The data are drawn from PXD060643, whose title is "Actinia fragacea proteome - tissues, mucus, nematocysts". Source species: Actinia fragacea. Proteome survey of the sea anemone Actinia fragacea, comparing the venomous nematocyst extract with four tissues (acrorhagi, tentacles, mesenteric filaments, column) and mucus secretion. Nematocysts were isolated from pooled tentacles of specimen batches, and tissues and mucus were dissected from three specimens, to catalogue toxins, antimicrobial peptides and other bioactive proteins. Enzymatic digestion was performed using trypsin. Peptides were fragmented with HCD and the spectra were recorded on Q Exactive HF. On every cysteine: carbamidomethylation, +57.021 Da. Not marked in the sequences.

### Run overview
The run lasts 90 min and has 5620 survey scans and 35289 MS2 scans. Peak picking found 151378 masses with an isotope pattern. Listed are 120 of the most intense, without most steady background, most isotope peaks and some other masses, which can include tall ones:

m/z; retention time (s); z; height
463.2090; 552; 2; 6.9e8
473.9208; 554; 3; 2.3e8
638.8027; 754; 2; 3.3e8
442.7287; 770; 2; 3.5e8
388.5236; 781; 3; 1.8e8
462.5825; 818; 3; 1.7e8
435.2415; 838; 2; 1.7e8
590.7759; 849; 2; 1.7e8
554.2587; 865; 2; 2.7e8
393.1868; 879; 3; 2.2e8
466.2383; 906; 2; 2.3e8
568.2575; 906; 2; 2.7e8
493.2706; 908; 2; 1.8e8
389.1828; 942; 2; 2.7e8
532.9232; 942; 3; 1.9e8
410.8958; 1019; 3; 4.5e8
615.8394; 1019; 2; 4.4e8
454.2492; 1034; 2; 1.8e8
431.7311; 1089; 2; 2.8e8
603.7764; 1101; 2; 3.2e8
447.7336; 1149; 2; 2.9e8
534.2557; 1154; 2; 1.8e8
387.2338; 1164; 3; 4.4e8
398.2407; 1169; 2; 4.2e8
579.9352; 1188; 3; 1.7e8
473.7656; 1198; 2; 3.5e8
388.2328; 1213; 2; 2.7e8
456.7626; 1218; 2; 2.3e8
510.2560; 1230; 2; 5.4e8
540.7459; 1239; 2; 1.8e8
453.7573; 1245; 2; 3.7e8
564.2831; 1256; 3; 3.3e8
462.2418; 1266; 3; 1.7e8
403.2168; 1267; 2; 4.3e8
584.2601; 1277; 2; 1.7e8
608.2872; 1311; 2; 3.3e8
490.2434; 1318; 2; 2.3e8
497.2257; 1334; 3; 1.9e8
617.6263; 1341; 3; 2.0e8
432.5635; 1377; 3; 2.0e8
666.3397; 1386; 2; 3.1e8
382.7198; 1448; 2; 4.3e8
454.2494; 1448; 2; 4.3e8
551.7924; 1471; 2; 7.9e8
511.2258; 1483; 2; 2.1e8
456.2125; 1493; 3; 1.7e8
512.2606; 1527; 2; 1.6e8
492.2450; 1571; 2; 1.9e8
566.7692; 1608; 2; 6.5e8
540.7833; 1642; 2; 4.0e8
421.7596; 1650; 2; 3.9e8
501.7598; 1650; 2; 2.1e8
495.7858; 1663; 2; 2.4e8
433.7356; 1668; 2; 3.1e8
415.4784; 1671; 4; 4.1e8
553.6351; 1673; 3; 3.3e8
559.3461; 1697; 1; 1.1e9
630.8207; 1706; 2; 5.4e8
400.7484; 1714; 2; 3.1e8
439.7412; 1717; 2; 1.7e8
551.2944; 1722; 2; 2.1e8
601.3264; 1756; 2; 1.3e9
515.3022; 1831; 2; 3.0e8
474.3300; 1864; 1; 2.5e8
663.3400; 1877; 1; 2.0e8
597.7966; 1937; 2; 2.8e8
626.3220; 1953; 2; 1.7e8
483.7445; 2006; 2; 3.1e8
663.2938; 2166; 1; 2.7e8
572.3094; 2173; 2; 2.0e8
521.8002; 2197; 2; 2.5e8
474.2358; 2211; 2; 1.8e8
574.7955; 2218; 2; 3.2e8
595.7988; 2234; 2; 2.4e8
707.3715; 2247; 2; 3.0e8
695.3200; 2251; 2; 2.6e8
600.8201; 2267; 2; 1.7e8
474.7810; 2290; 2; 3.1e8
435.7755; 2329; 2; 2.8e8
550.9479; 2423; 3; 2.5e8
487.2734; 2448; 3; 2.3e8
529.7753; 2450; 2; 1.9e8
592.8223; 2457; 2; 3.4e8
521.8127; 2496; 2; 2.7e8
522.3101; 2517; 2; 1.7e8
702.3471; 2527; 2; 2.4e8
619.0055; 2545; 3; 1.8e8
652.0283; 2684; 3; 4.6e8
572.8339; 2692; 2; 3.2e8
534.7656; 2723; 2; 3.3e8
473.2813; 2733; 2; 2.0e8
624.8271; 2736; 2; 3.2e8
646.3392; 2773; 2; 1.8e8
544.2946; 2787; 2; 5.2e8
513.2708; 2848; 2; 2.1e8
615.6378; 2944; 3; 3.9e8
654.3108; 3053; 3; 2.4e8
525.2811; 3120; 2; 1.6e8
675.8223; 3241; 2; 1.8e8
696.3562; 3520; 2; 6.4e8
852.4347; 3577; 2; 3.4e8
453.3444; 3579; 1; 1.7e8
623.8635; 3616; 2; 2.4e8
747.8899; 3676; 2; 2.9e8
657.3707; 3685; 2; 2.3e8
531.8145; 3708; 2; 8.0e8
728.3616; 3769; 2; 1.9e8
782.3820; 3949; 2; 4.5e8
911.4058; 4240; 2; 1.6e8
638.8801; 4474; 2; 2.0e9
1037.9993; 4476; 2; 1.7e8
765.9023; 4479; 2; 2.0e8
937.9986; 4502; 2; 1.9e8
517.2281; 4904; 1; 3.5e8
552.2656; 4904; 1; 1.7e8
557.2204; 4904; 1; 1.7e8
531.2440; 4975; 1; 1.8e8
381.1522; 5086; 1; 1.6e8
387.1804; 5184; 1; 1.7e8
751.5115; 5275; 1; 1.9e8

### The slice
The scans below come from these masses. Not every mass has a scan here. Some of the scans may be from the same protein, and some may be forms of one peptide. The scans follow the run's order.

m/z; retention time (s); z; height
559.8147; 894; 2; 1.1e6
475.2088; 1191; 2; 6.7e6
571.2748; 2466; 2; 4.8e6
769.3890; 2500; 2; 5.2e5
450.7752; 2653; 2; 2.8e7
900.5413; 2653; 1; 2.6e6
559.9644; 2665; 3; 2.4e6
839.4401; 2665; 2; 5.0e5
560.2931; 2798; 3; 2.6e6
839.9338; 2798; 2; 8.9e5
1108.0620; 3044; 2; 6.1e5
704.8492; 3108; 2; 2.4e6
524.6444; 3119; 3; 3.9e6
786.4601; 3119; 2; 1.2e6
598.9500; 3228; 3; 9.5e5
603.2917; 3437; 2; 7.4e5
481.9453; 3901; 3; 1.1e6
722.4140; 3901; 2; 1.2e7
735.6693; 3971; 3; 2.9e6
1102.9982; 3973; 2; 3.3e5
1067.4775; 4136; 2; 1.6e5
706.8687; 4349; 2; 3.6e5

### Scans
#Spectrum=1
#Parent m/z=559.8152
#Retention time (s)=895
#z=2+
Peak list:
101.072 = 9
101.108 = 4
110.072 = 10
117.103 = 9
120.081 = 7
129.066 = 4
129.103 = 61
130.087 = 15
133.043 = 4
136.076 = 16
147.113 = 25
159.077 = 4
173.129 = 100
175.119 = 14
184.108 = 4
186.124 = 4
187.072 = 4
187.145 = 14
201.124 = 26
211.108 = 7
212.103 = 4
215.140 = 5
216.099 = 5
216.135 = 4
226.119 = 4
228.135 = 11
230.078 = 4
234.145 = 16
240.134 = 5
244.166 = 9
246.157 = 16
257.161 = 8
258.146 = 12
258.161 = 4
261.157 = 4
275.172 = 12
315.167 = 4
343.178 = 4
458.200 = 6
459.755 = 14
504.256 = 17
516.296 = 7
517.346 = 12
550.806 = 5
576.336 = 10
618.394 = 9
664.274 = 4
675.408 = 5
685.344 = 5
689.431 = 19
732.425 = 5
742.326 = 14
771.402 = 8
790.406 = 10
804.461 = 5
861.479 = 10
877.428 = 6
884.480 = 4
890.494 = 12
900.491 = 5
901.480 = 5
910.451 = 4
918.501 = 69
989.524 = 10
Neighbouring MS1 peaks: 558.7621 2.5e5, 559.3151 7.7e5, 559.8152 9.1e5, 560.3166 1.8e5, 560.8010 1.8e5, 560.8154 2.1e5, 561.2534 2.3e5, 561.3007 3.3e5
Fragment assignments: 147.113 (y(1) +K); 517.346 (y(4) +TLR); 618.394 (y(5) +T); 689.431 (y(6) +A); 804.461 (y(7) +D); 861.479 (y(8) +G); 918.501 (y(9) +G); 459.755 (y(9)++); 516.296 (y(10)++ +L); 201.124 (b(2) +SL); 258.146 (b(3) +G); 315.167 (b(4) +G); 129.103 (y(1)-H2O); 130.087 (y(1)-NH3); 900.491 (y(9)-H2O); 901.480 (y(9)-NH3); 240.134 (b(3)-H2O); 173.129 (a(2)); 550.806 (precursor-H2O++); 159.077 (internal DA-CO); 187.072 (internal DA); 187.145 (internal TL-CO); 215.140 (internal TL); 228.135 (internal LGG); 230.078 (internal GGD); 101.108 (Imm-K)
Hits:
* SLGGDATTLRK [99%]
Protein: EGF and laminin G domain-containing protein-like (LOC116295432, A0A6P8HRT5, Actinia tenebrosa)

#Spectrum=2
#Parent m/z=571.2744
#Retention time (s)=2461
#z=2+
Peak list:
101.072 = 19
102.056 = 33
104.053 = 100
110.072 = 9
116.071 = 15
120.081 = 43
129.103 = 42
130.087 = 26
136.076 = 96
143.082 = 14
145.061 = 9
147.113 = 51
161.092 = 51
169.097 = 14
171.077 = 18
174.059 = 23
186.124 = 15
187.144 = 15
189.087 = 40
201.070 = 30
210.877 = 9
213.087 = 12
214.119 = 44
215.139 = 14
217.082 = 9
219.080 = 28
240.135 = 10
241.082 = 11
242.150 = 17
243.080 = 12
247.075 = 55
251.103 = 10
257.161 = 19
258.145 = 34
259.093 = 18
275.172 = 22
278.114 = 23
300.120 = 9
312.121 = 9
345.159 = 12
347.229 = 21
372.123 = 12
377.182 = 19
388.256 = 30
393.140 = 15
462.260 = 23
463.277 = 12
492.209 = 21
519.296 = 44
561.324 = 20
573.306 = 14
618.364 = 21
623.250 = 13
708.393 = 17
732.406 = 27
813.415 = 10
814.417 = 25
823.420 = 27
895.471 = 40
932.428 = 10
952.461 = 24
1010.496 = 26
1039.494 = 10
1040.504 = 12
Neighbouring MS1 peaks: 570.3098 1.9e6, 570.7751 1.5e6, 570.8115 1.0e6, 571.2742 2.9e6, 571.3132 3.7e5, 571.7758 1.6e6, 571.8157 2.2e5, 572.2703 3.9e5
Fragment assignments: 147.113 (y(1) +K); 275.172 (y(2) +Q); 388.256 (y(3) +L); 519.296 (y(4) +M); 618.364 (y(5) +V); 732.406 (y(6) +N); 895.471 (y(7) +Y); 1010.496 (y(8) +D); 247.075 (b(2) +MD); 623.250 (b(5) +YNV); 129.103 (y(1)-H2O); 130.087 (y(1)-NH3); 257.161 (y(2)-H2O); 258.145 (y(2)-NH3); 219.080 (a(2)); 345.159 (internal NVM); 377.182 (internal YNV); 393.140 (internal DYN); 492.209 (internal DYNV); 101.072 (Imm-Q); 104.053 (Imm-M); 136.076 (Imm-Y)
Hits:
* MDYNVMLQK [99%]
Protein: EGF and laminin G domain-containing protein-like (LOC116295432, A0A6P8HRT5, Actinia tenebrosa)

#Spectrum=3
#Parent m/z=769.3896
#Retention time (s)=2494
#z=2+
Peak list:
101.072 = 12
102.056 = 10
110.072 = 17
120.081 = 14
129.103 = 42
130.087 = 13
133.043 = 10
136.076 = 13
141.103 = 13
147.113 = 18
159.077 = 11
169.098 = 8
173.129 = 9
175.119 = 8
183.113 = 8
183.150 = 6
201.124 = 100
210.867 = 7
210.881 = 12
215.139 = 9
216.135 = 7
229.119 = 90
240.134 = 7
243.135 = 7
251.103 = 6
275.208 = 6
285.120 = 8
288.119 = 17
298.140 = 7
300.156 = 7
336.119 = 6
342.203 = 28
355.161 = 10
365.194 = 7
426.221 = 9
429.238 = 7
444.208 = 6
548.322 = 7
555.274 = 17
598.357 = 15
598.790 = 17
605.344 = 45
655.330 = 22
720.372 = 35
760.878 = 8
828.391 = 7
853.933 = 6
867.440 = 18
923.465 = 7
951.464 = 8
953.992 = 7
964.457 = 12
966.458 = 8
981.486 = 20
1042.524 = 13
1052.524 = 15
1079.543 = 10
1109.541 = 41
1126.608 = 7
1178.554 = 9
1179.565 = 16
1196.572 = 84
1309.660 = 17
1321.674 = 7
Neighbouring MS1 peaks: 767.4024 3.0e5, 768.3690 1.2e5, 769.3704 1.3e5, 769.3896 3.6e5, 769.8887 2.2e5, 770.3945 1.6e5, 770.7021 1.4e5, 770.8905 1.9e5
Fragment assignments: 147.113 (y(1) +K); 275.208 (y(2) +K); 548.322 (y(4) +CL); 605.344 (y(5) +G); 720.372 (y(6) +N[Deamidated]); 867.440 (y(7) +F); 981.486 (y(8) +N); 1052.524 (y(9) +A); 1109.541 (y(10) +G); 555.274 (y(10)++); 1196.572 (y(11) +S); 598.790 (y(11)++); 1309.660 (y(12) +I); 655.330 (y(12)++); 229.119 (b(2) +DI); 342.203 (b(3) +I); 429.238 (b(4) +S); 129.103 (y(1)-H2O); 130.087 (y(1)-NH3); 964.457 (y(8)-NH3); 1178.554 (y(11)-H2O); 201.124 (a(2)); 760.878 (precursor-NH3++); 120.081 (Imm-F); 133.043 (Imm-C(cam))
Hits:
* DIISGANFN[Deamidated]GCLKK [99%]
Protein: EGF and laminin G domain-containing protein-like (LOC116295432, A0A6P8HRT5, Actinia tenebrosa)

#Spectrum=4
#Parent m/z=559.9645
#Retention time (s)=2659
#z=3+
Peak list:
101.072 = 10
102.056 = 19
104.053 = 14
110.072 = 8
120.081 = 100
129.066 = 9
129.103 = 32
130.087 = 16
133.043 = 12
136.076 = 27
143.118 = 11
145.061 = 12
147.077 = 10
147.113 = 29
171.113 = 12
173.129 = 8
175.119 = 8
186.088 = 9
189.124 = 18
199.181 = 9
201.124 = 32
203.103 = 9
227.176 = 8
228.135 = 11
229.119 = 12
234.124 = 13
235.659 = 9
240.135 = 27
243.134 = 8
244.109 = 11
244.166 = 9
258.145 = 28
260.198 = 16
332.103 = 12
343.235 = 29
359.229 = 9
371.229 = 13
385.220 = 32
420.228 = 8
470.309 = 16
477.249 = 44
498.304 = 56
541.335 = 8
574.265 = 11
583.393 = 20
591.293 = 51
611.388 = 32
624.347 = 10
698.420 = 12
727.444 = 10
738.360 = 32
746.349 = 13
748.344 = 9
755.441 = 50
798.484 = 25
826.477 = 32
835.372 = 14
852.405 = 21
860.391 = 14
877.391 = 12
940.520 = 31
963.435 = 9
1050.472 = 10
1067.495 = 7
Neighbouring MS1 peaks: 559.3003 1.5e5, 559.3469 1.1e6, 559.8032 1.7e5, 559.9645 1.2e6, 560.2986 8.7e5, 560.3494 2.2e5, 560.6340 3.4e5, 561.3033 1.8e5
Fragment assignments: 147.113 (y(1) +K); 260.198 (y(2) +L); 420.228 (y(3) +C); 477.249 (y(4) +G); 591.293 (y(5) +N); 738.360 (y(6) +F); 852.405 (y(7) +N); 1067.495 (y(10) +SGA); 385.220 (b(3) +LRD); 498.304 (b(4) +I); 611.388 (b(5) +I); 698.420 (b(6) +S); 755.441 (b(7) +G); 826.477 (b(8) +A); 940.520 (b(9) +N); 129.103 (y(1)-H2O); 130.087 (y(1)-NH3); 574.265 (y(5)-NH3); 835.372 (y(7)-NH3); 963.435 (y(9)-NH3); 1050.472 (y(10)-NH3); 470.309 (a(4)); 583.393 (a(5)); 727.444 (a(7)); 798.484 (a(8)); 101.072 (internal GA-CO); 129.066 (internal GA); 145.061 (internal SG); 173.129 (internal IS-CO); 186.088 (internal AN); 199.181 (internal II-CO); 201.124 (internal IS); 227.176 (internal II); 229.119 (internal DI); 240.135 (internal ISG-H2O); 258.145 (internal ISG); 332.103 (internal NGC); 371.229 (internal IISG); 120.081 (Imm-F); 133.043 (Imm-C(cam))
Hits:
* LRDIISGANFNGCLK [99%]
Protein: EGF and laminin G domain-containing protein-like (LOC116295432, A0A6P8HRT5, Actinia tenebrosa)

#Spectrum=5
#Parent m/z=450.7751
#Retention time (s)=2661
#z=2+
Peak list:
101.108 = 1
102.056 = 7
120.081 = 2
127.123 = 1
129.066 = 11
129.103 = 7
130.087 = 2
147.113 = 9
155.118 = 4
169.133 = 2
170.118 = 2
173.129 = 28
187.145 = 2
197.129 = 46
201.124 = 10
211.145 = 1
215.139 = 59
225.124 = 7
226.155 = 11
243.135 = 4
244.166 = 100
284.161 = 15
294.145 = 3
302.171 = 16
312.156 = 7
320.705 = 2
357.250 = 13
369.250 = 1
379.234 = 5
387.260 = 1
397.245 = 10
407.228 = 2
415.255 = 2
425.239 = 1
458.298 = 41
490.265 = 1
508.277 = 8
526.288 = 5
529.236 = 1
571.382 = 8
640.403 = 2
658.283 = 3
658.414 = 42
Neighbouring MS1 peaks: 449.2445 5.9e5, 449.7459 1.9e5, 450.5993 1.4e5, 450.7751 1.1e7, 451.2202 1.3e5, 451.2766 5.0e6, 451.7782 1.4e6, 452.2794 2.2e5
Fragment assignments: 147.113 (y(1) +K); 244.166 (y(2) +P); 357.250 (y(3) +L); 458.298 (y(4) +T); 571.382 (y(5) +I); 658.414 (y(6) +S); 243.135 (b(2) +EI); 129.103 (y(1)-H2O); 130.087 (y(1)-NH3); 226.155 (y(2)-H2O); 640.403 (y(6)-H2O); 320.705 (y(6)-H2O++); 225.124 (b(2)-H2O); 312.156 (b(3)-H2O); 425.239 (b(4)-H2O); 526.288 (b(5)-H2O); 102.056 (a(1)); 215.139 (a(2)); 302.171 (a(3)); 173.129 (internal IS-CO); 201.124 (internal IS); 211.145 (internal LP); 415.255 (internal ISIT); 101.108 (Imm-K)
Hits:
* EISITLPK [99%]
Protein: EGF and laminin G domain-containing protein-like (LOC116295432, A0A6P8HRT5, Actinia tenebrosa)

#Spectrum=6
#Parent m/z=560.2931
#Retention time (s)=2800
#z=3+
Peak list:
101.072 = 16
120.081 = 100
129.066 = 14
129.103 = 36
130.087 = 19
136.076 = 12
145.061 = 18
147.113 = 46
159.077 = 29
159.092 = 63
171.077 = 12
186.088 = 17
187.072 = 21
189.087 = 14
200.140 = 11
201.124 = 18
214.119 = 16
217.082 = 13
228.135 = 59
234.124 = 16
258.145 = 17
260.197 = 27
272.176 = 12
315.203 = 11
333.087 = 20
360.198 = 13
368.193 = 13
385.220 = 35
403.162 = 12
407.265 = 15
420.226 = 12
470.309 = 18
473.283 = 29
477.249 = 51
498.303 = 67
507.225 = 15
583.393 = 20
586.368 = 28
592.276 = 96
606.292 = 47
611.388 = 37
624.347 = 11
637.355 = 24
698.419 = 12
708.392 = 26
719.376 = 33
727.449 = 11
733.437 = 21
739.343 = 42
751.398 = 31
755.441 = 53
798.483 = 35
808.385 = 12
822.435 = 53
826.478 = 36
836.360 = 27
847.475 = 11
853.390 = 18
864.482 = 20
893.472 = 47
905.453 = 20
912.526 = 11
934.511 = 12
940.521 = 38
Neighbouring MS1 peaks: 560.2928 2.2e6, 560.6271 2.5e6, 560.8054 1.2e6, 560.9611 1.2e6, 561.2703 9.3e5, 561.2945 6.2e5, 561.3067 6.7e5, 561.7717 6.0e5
Against scan 4, the neutral mass is about 0.99 Da heavier. Shared peaks include that scan's b(6), b(7), b(8), b(9), y(1), y(2), y(3) and y(4). Moved by the same mass: scan 4's y(5) to 592.276, y(6) to 739.343, y(7) to 853.390.
Fragment assignments: 147.113 (y(1) +K); 260.197 (y(2) +L); 420.226 (y(3) +C); 477.249 (y(4) +G); 592.276 (y(5) +N[Deamidated]); 739.343 (y(6) +F); 853.390 (y(7) +N); 385.220 (b(3) +LRD); 498.303 (b(4) +I); 611.388 (b(5) +I); 698.419 (b(6) +S); 755.441 (b(7) +G); 826.478 (b(8) +A); 940.521 (b(9) +N); 129.103 (y(1)-H2O); 130.087 (y(1)-NH3); 836.360 (y(7)-NH3); 368.193 (b(3)-NH3); 470.309 (a(4)); 583.393 (a(5)); 727.449 (a(7)); 798.483 (a(8)); 912.526 (a(9)); 101.072 (internal GA-CO); 129.066 (internal GA); 145.061 (internal SG); 186.088 (internal AN); 201.124 (internal IS); 258.145 (internal ISG); 333.087 (internal N[Deamidated]GC); 120.081 (Imm-F)
Hits:
* LRDIISGANFN[Deamidated]GCLK [99%]
Protein: EGF and laminin G domain-containing protein-like (LOC116295432, A0A6P8HRT5, Actinia tenebrosa)

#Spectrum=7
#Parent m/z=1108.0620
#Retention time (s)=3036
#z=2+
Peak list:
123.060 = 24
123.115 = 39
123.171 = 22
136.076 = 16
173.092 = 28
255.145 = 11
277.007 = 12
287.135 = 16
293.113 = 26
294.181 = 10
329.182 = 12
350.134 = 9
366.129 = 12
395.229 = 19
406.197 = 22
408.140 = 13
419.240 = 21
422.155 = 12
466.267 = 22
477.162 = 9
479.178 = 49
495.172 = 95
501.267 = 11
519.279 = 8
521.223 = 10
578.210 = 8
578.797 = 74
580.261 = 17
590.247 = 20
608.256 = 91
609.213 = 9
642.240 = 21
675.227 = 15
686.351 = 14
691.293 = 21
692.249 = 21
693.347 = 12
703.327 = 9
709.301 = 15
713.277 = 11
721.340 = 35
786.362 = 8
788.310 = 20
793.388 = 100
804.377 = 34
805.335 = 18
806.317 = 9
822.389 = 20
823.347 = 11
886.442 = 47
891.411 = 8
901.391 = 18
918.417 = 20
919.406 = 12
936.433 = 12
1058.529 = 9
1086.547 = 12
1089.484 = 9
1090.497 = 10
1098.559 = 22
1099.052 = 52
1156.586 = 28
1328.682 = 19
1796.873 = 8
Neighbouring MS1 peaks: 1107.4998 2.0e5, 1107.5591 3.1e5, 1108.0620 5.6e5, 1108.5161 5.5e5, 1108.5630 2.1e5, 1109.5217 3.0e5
Fragment assignments: 419.240 (y(3) +FPR); 886.442 (y(8)); 1156.586 (y(10) +NR); 578.797 (y(10)++); 793.388 (y(14)++); 1058.529 (b(10)); 1328.682 (b(12) +NR); 255.145 (y(2)-NH3); 1098.559 (precursor-H2O++); 1099.052 (precursor-NH3++)
Hits:
* ISITVDSINDNRPPGSEFPR with an M+1 precursor [60%]
Protein: EGF and laminin G domain-containing protein-like (LOC116295432, A0A6P8HRT5, Actinia tenebrosa), if the peptide is right

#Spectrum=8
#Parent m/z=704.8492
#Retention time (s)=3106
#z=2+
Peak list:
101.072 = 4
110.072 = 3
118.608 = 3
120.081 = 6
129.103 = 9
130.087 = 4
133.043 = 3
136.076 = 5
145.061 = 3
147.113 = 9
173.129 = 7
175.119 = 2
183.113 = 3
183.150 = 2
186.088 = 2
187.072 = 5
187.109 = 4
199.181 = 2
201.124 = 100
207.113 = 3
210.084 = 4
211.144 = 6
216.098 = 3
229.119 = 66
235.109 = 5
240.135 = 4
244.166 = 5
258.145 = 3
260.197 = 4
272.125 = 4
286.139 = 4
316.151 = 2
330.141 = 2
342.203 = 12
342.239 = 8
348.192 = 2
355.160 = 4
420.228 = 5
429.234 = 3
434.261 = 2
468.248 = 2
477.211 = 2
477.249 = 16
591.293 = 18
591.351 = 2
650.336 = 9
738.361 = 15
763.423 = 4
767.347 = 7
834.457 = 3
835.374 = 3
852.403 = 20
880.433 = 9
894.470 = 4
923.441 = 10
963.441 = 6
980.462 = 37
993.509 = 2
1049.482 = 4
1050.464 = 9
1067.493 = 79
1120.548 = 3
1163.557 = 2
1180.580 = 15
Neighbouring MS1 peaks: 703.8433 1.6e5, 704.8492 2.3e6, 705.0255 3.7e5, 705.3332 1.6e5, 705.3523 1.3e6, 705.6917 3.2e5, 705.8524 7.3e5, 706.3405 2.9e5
Relative to scan 4, the neutral mass is about 269.19 Da lighter. Recurring here: that scan's y(1), y(2), y(3), y(4), y(5), y(6), y(7) and y(10). Shifted by that mass: scan 4's b(4) to 229.119 (b(2) here), b(5) to 342.203 (b(3) here), b(6) to 429.234 (b(4) here).
Fragment assignments: 147.113 (y(1) +K); 260.197 (y(2) +L); 420.228 (y(3) +C); 477.249 (y(4) +G); 591.293 (y(5) +N); 738.361 (y(6) +F); 852.403 (y(7) +N); 923.441 (y(8) +A); 980.462 (y(9) +G); 1067.493 (y(10) +S); 1180.580 (y(11) +I); 229.119 (b(2) +DI); 342.203 (b(3) +I); 429.234 (b(4) +S); 129.103 (y(1)-H2O); 130.087 (y(1)-NH3); 835.374 (y(7)-NH3); 963.441 (y(9)-NH3); 1049.482 (y(10)-H2O); 1050.464 (y(10)-NH3); 1163.557 (y(11)-NH3); 468.248 (b(5)-H2O); 201.124 (a(2)); 145.061 (internal SG); 186.088 (internal AN); 216.098 (internal SGA); 240.135 (internal ISG-H2O); 258.145 (internal ISG); 330.141 (internal SGAN); 120.081 (Imm-F); 133.043 (Imm-C(cam))
Hits:
* DIISGANFNGCLK [99%]
Protein: EGF and laminin G domain-containing protein-like (LOC116295432, A0A6P8HRT5, Actinia tenebrosa)
Probable second peptide in the scan: ADAPHFQIIGNDAITDSTVK, charge 3, m/z 705.02; its peaks: 187.072 (b(2)); 355.160 (b(4)); 434.261 (y(4)); 650.336 (y(6)); 763.423 (y(7)); 767.347 (b(7)); 834.457 (y(8)); 880.433 (b(8)); 1120.548 (y(11))

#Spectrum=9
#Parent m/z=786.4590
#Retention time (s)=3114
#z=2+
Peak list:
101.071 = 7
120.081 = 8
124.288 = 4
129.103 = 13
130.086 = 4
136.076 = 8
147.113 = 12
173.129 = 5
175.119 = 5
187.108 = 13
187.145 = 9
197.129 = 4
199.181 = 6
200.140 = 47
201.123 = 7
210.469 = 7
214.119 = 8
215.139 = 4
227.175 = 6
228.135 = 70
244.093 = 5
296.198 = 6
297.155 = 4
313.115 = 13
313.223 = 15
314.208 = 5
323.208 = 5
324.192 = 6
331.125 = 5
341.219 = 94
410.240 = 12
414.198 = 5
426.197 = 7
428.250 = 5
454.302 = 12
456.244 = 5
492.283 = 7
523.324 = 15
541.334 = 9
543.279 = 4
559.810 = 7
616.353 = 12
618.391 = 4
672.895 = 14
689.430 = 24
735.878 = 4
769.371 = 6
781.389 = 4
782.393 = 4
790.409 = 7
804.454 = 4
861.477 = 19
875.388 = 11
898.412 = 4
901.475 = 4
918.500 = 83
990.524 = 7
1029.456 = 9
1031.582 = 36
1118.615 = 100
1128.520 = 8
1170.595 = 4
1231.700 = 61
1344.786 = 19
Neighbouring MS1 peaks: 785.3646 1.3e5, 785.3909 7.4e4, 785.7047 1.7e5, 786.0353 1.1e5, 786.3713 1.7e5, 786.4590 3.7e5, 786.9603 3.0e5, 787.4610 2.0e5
Compared with scan 1, this peptide measures about 453.29 Da heavier. Recurring here: that scan's y(1), y(5), y(6), y(7), y(8) and y(9).
Fragment assignments: 147.113 (y(1) +K); 618.391 (y(5)); 689.430 (y(6) +A); 804.454 (y(7) +D); 861.477 (y(8) +G); 918.500 (y(9) +G); 1031.582 (y(10) +L); 1118.615 (y(11) +S); 559.810 (y(11)++); 1231.700 (y(12) +L); 616.353 (y(12)++); 1344.786 (y(13) +L); 672.895 (y(13)++); 228.135 (b(2) +NL); 341.219 (b(3) +L); 454.302 (b(4) +L); 541.334 (b(5) +S); 129.103 (y(1)-H2O); 130.086 (y(1)-NH3); 901.475 (y(9)-NH3); 323.208 (b(3)-H2O); 324.192 (b(3)-NH3); 523.324 (b(5)-H2O); 200.140 (a(2)); 313.223 (a(3)); 173.129 (internal LS-CO); 187.145 (internal TL-CO); 197.129 (internal TL-H2O); 199.181 (internal LL-CO); 201.123 (internal LS); 215.139 (internal TL); 227.175 (internal LL); 244.093 (internal GDA); 296.198 (internal LLS-H2O); 314.208 (internal LLS)
Hits:
* NLLLSLGGDATTLRK [99%]
Protein: EGF and laminin G domain-containing protein-like (LOC116295432, A0A6P8HRT5, Actinia tenebrosa)

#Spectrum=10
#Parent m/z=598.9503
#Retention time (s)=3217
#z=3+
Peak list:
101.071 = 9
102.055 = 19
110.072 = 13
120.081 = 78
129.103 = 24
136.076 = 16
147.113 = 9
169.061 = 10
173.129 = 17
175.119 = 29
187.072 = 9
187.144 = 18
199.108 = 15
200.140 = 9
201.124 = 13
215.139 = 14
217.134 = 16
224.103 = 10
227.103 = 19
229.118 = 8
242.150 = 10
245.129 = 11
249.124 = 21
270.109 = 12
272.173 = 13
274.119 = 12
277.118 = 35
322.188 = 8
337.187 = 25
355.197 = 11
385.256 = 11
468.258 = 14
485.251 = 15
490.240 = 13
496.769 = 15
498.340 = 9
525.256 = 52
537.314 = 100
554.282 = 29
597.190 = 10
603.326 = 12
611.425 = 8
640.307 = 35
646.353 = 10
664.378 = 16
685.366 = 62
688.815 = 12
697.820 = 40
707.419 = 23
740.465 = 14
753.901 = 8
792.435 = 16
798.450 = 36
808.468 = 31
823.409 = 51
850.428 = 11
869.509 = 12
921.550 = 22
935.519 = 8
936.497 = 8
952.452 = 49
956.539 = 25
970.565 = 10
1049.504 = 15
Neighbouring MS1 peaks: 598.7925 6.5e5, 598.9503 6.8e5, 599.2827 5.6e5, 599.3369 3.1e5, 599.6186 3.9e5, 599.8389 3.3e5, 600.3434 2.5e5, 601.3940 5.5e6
Fragment assignments: 175.119 (y(1) +R); 322.188 (y(2) +F); 485.251 (y(3) +Y); 685.366 (y(5) +SL); 798.450 (y(6) +I); 468.258 (y(7)++ +H); 496.769 (y(8)++ +G); 554.282 (y(9)++ +N[Deamidated]); 640.307 (y(11)++ +GD); 697.820 (y(12)++ +D); 187.072 (b(2) +EG); 688.815 (y(12)-H2O++); 169.061 (b(2)-H2O); 270.109 (b(3)-H2O); 102.055 (a(1)); 110.072 (Imm-H); 120.081 (Imm-F); 136.076 (Imm-Y)
Hits:
* EGTLDGDN[Deamidated]GHISLYFR [99%]
Protein: EGF and laminin G domain-containing protein-like (LOC116295432, A0A6P8HRT5, Actinia tenebrosa)

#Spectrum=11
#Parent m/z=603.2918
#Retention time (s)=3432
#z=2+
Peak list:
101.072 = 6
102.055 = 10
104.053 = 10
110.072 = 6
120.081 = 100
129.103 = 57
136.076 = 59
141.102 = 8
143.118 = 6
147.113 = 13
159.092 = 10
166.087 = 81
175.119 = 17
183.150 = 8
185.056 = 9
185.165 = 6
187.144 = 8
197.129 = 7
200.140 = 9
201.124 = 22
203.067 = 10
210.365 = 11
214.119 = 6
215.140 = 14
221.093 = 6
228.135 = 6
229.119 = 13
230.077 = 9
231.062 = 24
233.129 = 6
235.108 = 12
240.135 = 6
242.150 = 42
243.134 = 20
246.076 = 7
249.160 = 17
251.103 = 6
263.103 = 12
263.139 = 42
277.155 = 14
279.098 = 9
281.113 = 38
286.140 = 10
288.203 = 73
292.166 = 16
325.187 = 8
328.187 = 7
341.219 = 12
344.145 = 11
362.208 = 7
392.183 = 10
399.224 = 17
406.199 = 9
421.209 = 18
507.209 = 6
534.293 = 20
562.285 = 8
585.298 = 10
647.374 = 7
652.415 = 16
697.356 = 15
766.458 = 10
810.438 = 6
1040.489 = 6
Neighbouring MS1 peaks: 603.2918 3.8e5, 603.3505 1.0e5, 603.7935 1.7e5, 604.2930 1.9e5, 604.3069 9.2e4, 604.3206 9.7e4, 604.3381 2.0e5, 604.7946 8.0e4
Fragment assignments: 166.087 (y(1) +F); 281.113 (y(2) +D); 292.166 (b(2) +YK); 421.209 (b(3) +E); 534.293 (b(4) +L); 697.356 (b(5) +Y); 810.438 (b(6) +L); 1040.489 (b(8) +DD); 263.103 (y(2)-H2O); 344.145 (internal LDD); 392.183 (internal YLD); 406.199 (internal ELY); 507.209 (internal YLDD); 102.055 (Imm-E); 120.081 (Imm-F); 136.076 (Imm-Y)
Hits:
* YKELYLDDF [99%]
Protein: EGF and laminin G domain-containing protein-like (LOC116295432, A0A6P8HRT5, Actinia tenebrosa)

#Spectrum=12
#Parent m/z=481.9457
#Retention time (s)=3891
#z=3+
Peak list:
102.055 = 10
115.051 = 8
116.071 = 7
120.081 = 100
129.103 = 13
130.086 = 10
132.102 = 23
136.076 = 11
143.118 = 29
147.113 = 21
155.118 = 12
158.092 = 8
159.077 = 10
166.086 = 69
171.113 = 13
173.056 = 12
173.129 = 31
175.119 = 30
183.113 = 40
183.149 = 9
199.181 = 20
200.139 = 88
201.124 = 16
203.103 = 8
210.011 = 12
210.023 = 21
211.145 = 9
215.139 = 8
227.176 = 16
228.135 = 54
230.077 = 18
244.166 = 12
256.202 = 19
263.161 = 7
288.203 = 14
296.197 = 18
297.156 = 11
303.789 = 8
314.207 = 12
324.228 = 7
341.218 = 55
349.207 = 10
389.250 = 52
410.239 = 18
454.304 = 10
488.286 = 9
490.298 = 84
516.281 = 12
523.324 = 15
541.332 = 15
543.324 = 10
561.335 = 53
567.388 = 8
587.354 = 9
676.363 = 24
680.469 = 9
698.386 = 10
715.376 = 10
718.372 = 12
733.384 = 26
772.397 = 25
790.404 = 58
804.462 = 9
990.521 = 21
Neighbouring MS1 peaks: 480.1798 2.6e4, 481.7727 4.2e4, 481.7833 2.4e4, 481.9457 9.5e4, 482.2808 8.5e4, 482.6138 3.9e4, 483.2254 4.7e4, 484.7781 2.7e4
Compared with scan 9, this peptide measures about 128.09 Da lighter. Shared peaks include that scan's b(2), b(3), b(4) and b(5). Moved by the same mass: scan 9's y(5) to 490.298 (y(4) here), y(6) to 561.335 (y(5) here), y(7) to 676.363 (y(6) here), y(8) to 733.384 (y(7) here), y(9) to 790.404 (y(8) here).
Fragment assignments: 175.119 (y(1) +R); 288.203 (y(2) +L); 389.250 (y(3) +T); 490.298 (y(4) +T); 561.335 (y(5) +A); 676.363 (y(6) +D); 733.384 (y(7) +G); 790.404 (y(8) +G); 990.521 (y(10) +SL); 228.135 (b(2) +NL); 341.218 (b(3) +L); 454.304 (b(4) +L); 541.332 (b(5) +S); 158.092 (y(1)-NH3); 543.324 (y(5)-H2O); 715.376 (y(7)-H2O); 772.397 (y(8)-H2O); 523.324 (b(5)-H2O); 200.139 (a(2)); 115.051 (internal GG); 143.118 (internal LG-CO); 171.113 (internal LG); 173.056 (internal GD); 173.129 (internal LS-CO); 183.113 (internal LS-H2O); 199.181 (internal LL-CO); 201.124 (internal LS); 203.103 (internal TT); 215.139 (internal TL); 227.176 (internal LL); 230.077 (internal GGD); 296.197 (internal LLS-H2O); 314.207 (internal LLS)
Hits:
* NLLLSLGGDATTLR [99%]
Protein: EGF and laminin G domain-containing protein-like (LOC116295432, A0A6P8HRT5, Actinia tenebrosa)

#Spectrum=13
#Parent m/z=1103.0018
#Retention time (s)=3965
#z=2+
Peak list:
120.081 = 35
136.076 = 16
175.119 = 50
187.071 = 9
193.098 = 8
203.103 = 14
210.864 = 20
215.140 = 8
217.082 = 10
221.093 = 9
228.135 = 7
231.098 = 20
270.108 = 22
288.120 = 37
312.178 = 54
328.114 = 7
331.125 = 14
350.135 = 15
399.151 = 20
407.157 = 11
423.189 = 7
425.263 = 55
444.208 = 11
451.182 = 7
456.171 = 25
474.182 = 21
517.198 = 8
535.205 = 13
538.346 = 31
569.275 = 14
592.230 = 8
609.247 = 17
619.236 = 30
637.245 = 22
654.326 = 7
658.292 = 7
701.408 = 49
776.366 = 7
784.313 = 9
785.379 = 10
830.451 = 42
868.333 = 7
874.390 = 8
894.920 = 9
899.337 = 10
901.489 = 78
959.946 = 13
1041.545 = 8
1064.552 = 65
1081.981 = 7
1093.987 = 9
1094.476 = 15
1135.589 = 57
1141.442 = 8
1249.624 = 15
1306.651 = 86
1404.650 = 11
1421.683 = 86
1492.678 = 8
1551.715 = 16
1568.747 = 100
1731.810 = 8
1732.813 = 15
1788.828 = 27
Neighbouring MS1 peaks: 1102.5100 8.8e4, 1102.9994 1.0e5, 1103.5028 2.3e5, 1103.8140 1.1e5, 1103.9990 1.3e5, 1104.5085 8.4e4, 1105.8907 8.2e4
Fragment assignments: 175.119 (y(1) +R); 312.178 (y(2) +H); 425.263 (y(3) +L); 538.346 (y(4) +L); 701.408 (y(5) +Y); 830.451 (y(6) +E); 901.489 (y(7) +A); 1064.552 (y(8) +Y); 1135.589 (y(9) +A); 1249.624 (y(10) +N); 1306.651 (y(11) +G); 1421.683 (y(12) +D); 1568.747 (y(13) +F); 1731.810 (y(14) +Y); 1788.828 (y(15) +G); 894.920 (y(15)++); 187.071 (b(2) +AD); 288.120 (b(3) +T); 474.182 (b(5) +EG); 637.245 (b(6) +Y); 784.313 (b(7) +F); 899.337 (b(8) +D); 1141.442 (b(11) +GNA); 1404.650 (y(12)-NH3); 1551.715 (y(13)-NH3); 776.366 (y(13)-NH3++); 270.108 (b(3)-H2O); 399.151 (b(4)-H2O); 456.171 (b(5)-H2O); 619.236 (b(6)-H2O); 609.247 (a(6)); 1093.987 (precursor-H2O++); 1094.476 (precursor-NH3++); 193.098 (internal GY-CO); 203.103 (internal TE-CO); 217.082 (internal DT); 221.093 (internal GY); 231.098 (internal TE); 350.135 (internal EGY); 451.182 (internal TEGY); 120.081 (Imm-F); 136.076 (Imm-Y); 1732.813 (y(14) 13C)
Hits:
* ADTEGYFDGNAYAEYLLHR [99%]
Protein: EGF and laminin G domain-containing protein-like (LOC116295432, A0A6P8HRT5, Actinia tenebrosa)

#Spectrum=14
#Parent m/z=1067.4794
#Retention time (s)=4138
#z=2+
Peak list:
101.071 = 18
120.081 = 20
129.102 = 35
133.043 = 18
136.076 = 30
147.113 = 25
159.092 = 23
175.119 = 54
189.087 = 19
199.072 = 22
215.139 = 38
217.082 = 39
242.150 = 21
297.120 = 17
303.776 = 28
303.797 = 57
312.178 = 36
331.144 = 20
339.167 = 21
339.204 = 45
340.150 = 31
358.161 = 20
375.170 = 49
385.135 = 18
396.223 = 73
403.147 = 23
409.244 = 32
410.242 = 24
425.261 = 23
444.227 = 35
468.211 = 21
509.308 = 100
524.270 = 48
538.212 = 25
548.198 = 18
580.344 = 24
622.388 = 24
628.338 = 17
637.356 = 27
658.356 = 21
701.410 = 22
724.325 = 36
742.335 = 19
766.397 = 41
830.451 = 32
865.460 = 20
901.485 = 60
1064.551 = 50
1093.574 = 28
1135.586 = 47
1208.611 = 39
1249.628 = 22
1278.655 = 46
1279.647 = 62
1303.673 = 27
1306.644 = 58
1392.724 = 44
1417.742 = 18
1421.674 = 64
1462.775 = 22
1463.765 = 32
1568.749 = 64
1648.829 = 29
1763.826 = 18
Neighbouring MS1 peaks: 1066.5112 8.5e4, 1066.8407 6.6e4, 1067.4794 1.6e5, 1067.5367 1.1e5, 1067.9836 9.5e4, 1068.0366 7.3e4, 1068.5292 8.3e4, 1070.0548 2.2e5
Against scan 13, this peptide measures about 71.04 Da lighter. The peaks in common include scan 13's y(6), y(7), y(8), y(9), y(10), y(11), y(12) and y(13). Shifted by that mass: scan 13's b(5) to 403.147 (b(4) here).
Fragment assignments: 175.119 (y(1) +R); 312.178 (y(2) +H); 425.261 (y(3) +L); 701.410 (y(5) +YL); 830.451 (y(6) +E); 901.485 (y(7) +A); 1064.551 (y(8) +Y); 1135.586 (y(9) +A); 1249.628 (y(10) +N); 1306.644 (y(11) +G); 1421.674 (y(12) +D); 1568.749 (y(13) +F); 217.082 (b(2) +DT); 403.147 (b(4) +EG); 199.072 (b(2)-H2O); 385.135 (b(4)-H2O); 548.198 (b(5)-H2O); 189.087 (a(2)); 120.081 (Imm-F); 136.076 (Imm-Y)
Hits:
* DTEGYFDGNAYAEYLLHR [99%]
Protein: EGF and laminin G domain-containing protein-like (LOC116295432, A0A6P8HRT5, Actinia tenebrosa)

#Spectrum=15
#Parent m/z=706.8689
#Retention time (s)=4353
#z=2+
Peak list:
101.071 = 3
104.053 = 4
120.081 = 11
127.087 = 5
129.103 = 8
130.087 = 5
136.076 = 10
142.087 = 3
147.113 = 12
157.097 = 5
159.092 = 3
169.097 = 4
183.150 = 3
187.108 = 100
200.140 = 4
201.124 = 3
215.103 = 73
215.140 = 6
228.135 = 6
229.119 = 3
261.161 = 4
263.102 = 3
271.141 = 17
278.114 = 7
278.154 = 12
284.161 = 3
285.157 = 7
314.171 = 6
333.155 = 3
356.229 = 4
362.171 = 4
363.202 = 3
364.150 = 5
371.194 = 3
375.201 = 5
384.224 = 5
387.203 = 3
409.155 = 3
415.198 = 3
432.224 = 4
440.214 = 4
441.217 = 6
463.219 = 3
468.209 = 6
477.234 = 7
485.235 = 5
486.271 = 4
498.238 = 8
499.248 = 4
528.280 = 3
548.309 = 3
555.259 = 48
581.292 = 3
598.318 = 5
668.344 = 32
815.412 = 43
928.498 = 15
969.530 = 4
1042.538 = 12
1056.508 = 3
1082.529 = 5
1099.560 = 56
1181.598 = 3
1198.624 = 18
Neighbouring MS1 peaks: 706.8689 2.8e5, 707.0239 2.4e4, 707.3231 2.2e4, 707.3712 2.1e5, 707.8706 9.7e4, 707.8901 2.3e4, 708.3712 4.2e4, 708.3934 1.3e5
Fragment assignments: 147.113 (y(1) +K); 278.154 (y(2) +M); 441.217 (y(3) +Y); 498.238 (y(4) +G); 555.259 (y(5) +G); 668.344 (y(6) +I); 815.412 (y(7) +F); 928.498 (y(8) +L); 1042.538 (y(9) +N); 1099.560 (y(10) +G); 1198.624 (y(11) +V); 215.103 (b(2) +DV); 314.171 (b(3) +V); 371.194 (b(4) +G); 485.235 (b(5) +N); 598.318 (b(6) +L); 129.103 (y(1)-H2O); 130.087 (y(1)-NH3); 1082.529 (y(10)-NH3); 1181.598 (y(11)-NH3); 468.209 (b(5)-NH3); 581.292 (b(6)-NH3); 187.108 (a(2)); 157.097 (internal VG); 200.140 (internal NL-CO); 228.135 (internal NL); 261.161 (internal LF); 271.141 (internal VGN); 278.114 (internal GGY); 285.157 (internal GNL); 375.201 (internal NLF); 384.224 (internal VGNL); 409.155 (internal GGYM); 432.224 (internal GNLF); 104.053 (Imm-M); 120.081 (Imm-F); 136.076 (Imm-Y)
Hits:
* DVVGNLFIGGYMK [99%]
Protein: EGF and laminin G domain-containing protein-like (LOC116295432, A0A6P8HRT5, Actinia tenebrosa)

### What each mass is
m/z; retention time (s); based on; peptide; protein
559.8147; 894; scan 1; SLGGDATTLRK; EGF and laminin G domain-containing protein-like (A0A6P8HRT5)
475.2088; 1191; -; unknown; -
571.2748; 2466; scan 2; MDYNVMLQK; EGF and laminin G domain-containing protein-like (A0A6P8HRT5)
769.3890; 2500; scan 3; DIISGANFN[Deamidated]GCLKK; EGF and laminin G domain-containing protein-like (A0A6P8HRT5)
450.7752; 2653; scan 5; EISITLPK; EGF and laminin G domain-containing protein-like (A0A6P8HRT5)
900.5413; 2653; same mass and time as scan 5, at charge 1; EISITLPK; EGF and laminin G domain-containing protein-like (A0A6P8HRT5)
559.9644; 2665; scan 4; LRDIISGANFNGCLK; EGF and laminin G domain-containing protein-like (A0A6P8HRT5)
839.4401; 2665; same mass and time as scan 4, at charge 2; LRDIISGANFNGCLK; EGF and laminin G domain-containing protein-like (A0A6P8HRT5)
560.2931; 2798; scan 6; LRDIISGANFN[Deamidated]GCLK; EGF and laminin G domain-containing protein-like (A0A6P8HRT5)
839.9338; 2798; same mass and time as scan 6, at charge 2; LRDIISGANFN[Deamidated]GCLK; EGF and laminin G domain-containing protein-like (A0A6P8HRT5)
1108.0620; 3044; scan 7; ISITVDSINDNRPPGSEFPR with an M+1 precursor (uncertain); EGF and laminin G domain-containing protein-like (A0A6P8HRT5), if the peptide is right
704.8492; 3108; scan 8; DIISGANFNGCLK; EGF and laminin G domain-containing protein-like (A0A6P8HRT5)
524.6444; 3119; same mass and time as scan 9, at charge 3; NLLLSLGGDATTLRK; EGF and laminin G domain-containing protein-like (A0A6P8HRT5)
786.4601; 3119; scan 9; NLLLSLGGDATTLRK; EGF and laminin G domain-containing protein-like (A0A6P8HRT5)
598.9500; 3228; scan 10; EGTLDGDN[Deamidated]GHISLYFR; EGF and laminin G domain-containing protein-like (A0A6P8HRT5)
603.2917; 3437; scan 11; YKELYLDDF; EGF and laminin G domain-containing protein-like (A0A6P8HRT5)
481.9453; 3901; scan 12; NLLLSLGGDATTLR; EGF and laminin G domain-containing protein-like (A0A6P8HRT5)
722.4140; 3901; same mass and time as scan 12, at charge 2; NLLLSLGGDATTLR; EGF and laminin G domain-containing protein-like (A0A6P8HRT5)
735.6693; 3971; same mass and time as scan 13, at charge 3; ADTEGYFDGNAYAEYLLHR; EGF and laminin G domain-containing protein-like (A0A6P8HRT5)
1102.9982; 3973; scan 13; ADTEGYFDGNAYAEYLLHR; EGF and laminin G domain-containing protein-like (A0A6P8HRT5)
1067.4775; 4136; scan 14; DTEGYFDGNAYAEYLLHR; EGF and laminin G domain-containing protein-like (A0A6P8HRT5)
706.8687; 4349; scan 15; DVVGNLFIGGYMK; EGF and laminin G domain-containing protein-like (A0A6P8HRT5)

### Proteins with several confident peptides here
- Scans 1, 2, 3, 4, 5, 6, 8, 9, 10, 11, 12, 13, 14 and 15: 13 peptides of EGF and laminin G domain-containing protein-like (LOC116295432, A0A6P8HRT5, Actinia tenebrosa). These scans cover residues 22-40, 147-155, 167-182, 189-203, 479-487, 658-673, 717-724 and 767-779 of its 1158 residues. Scan 7 may belong here too.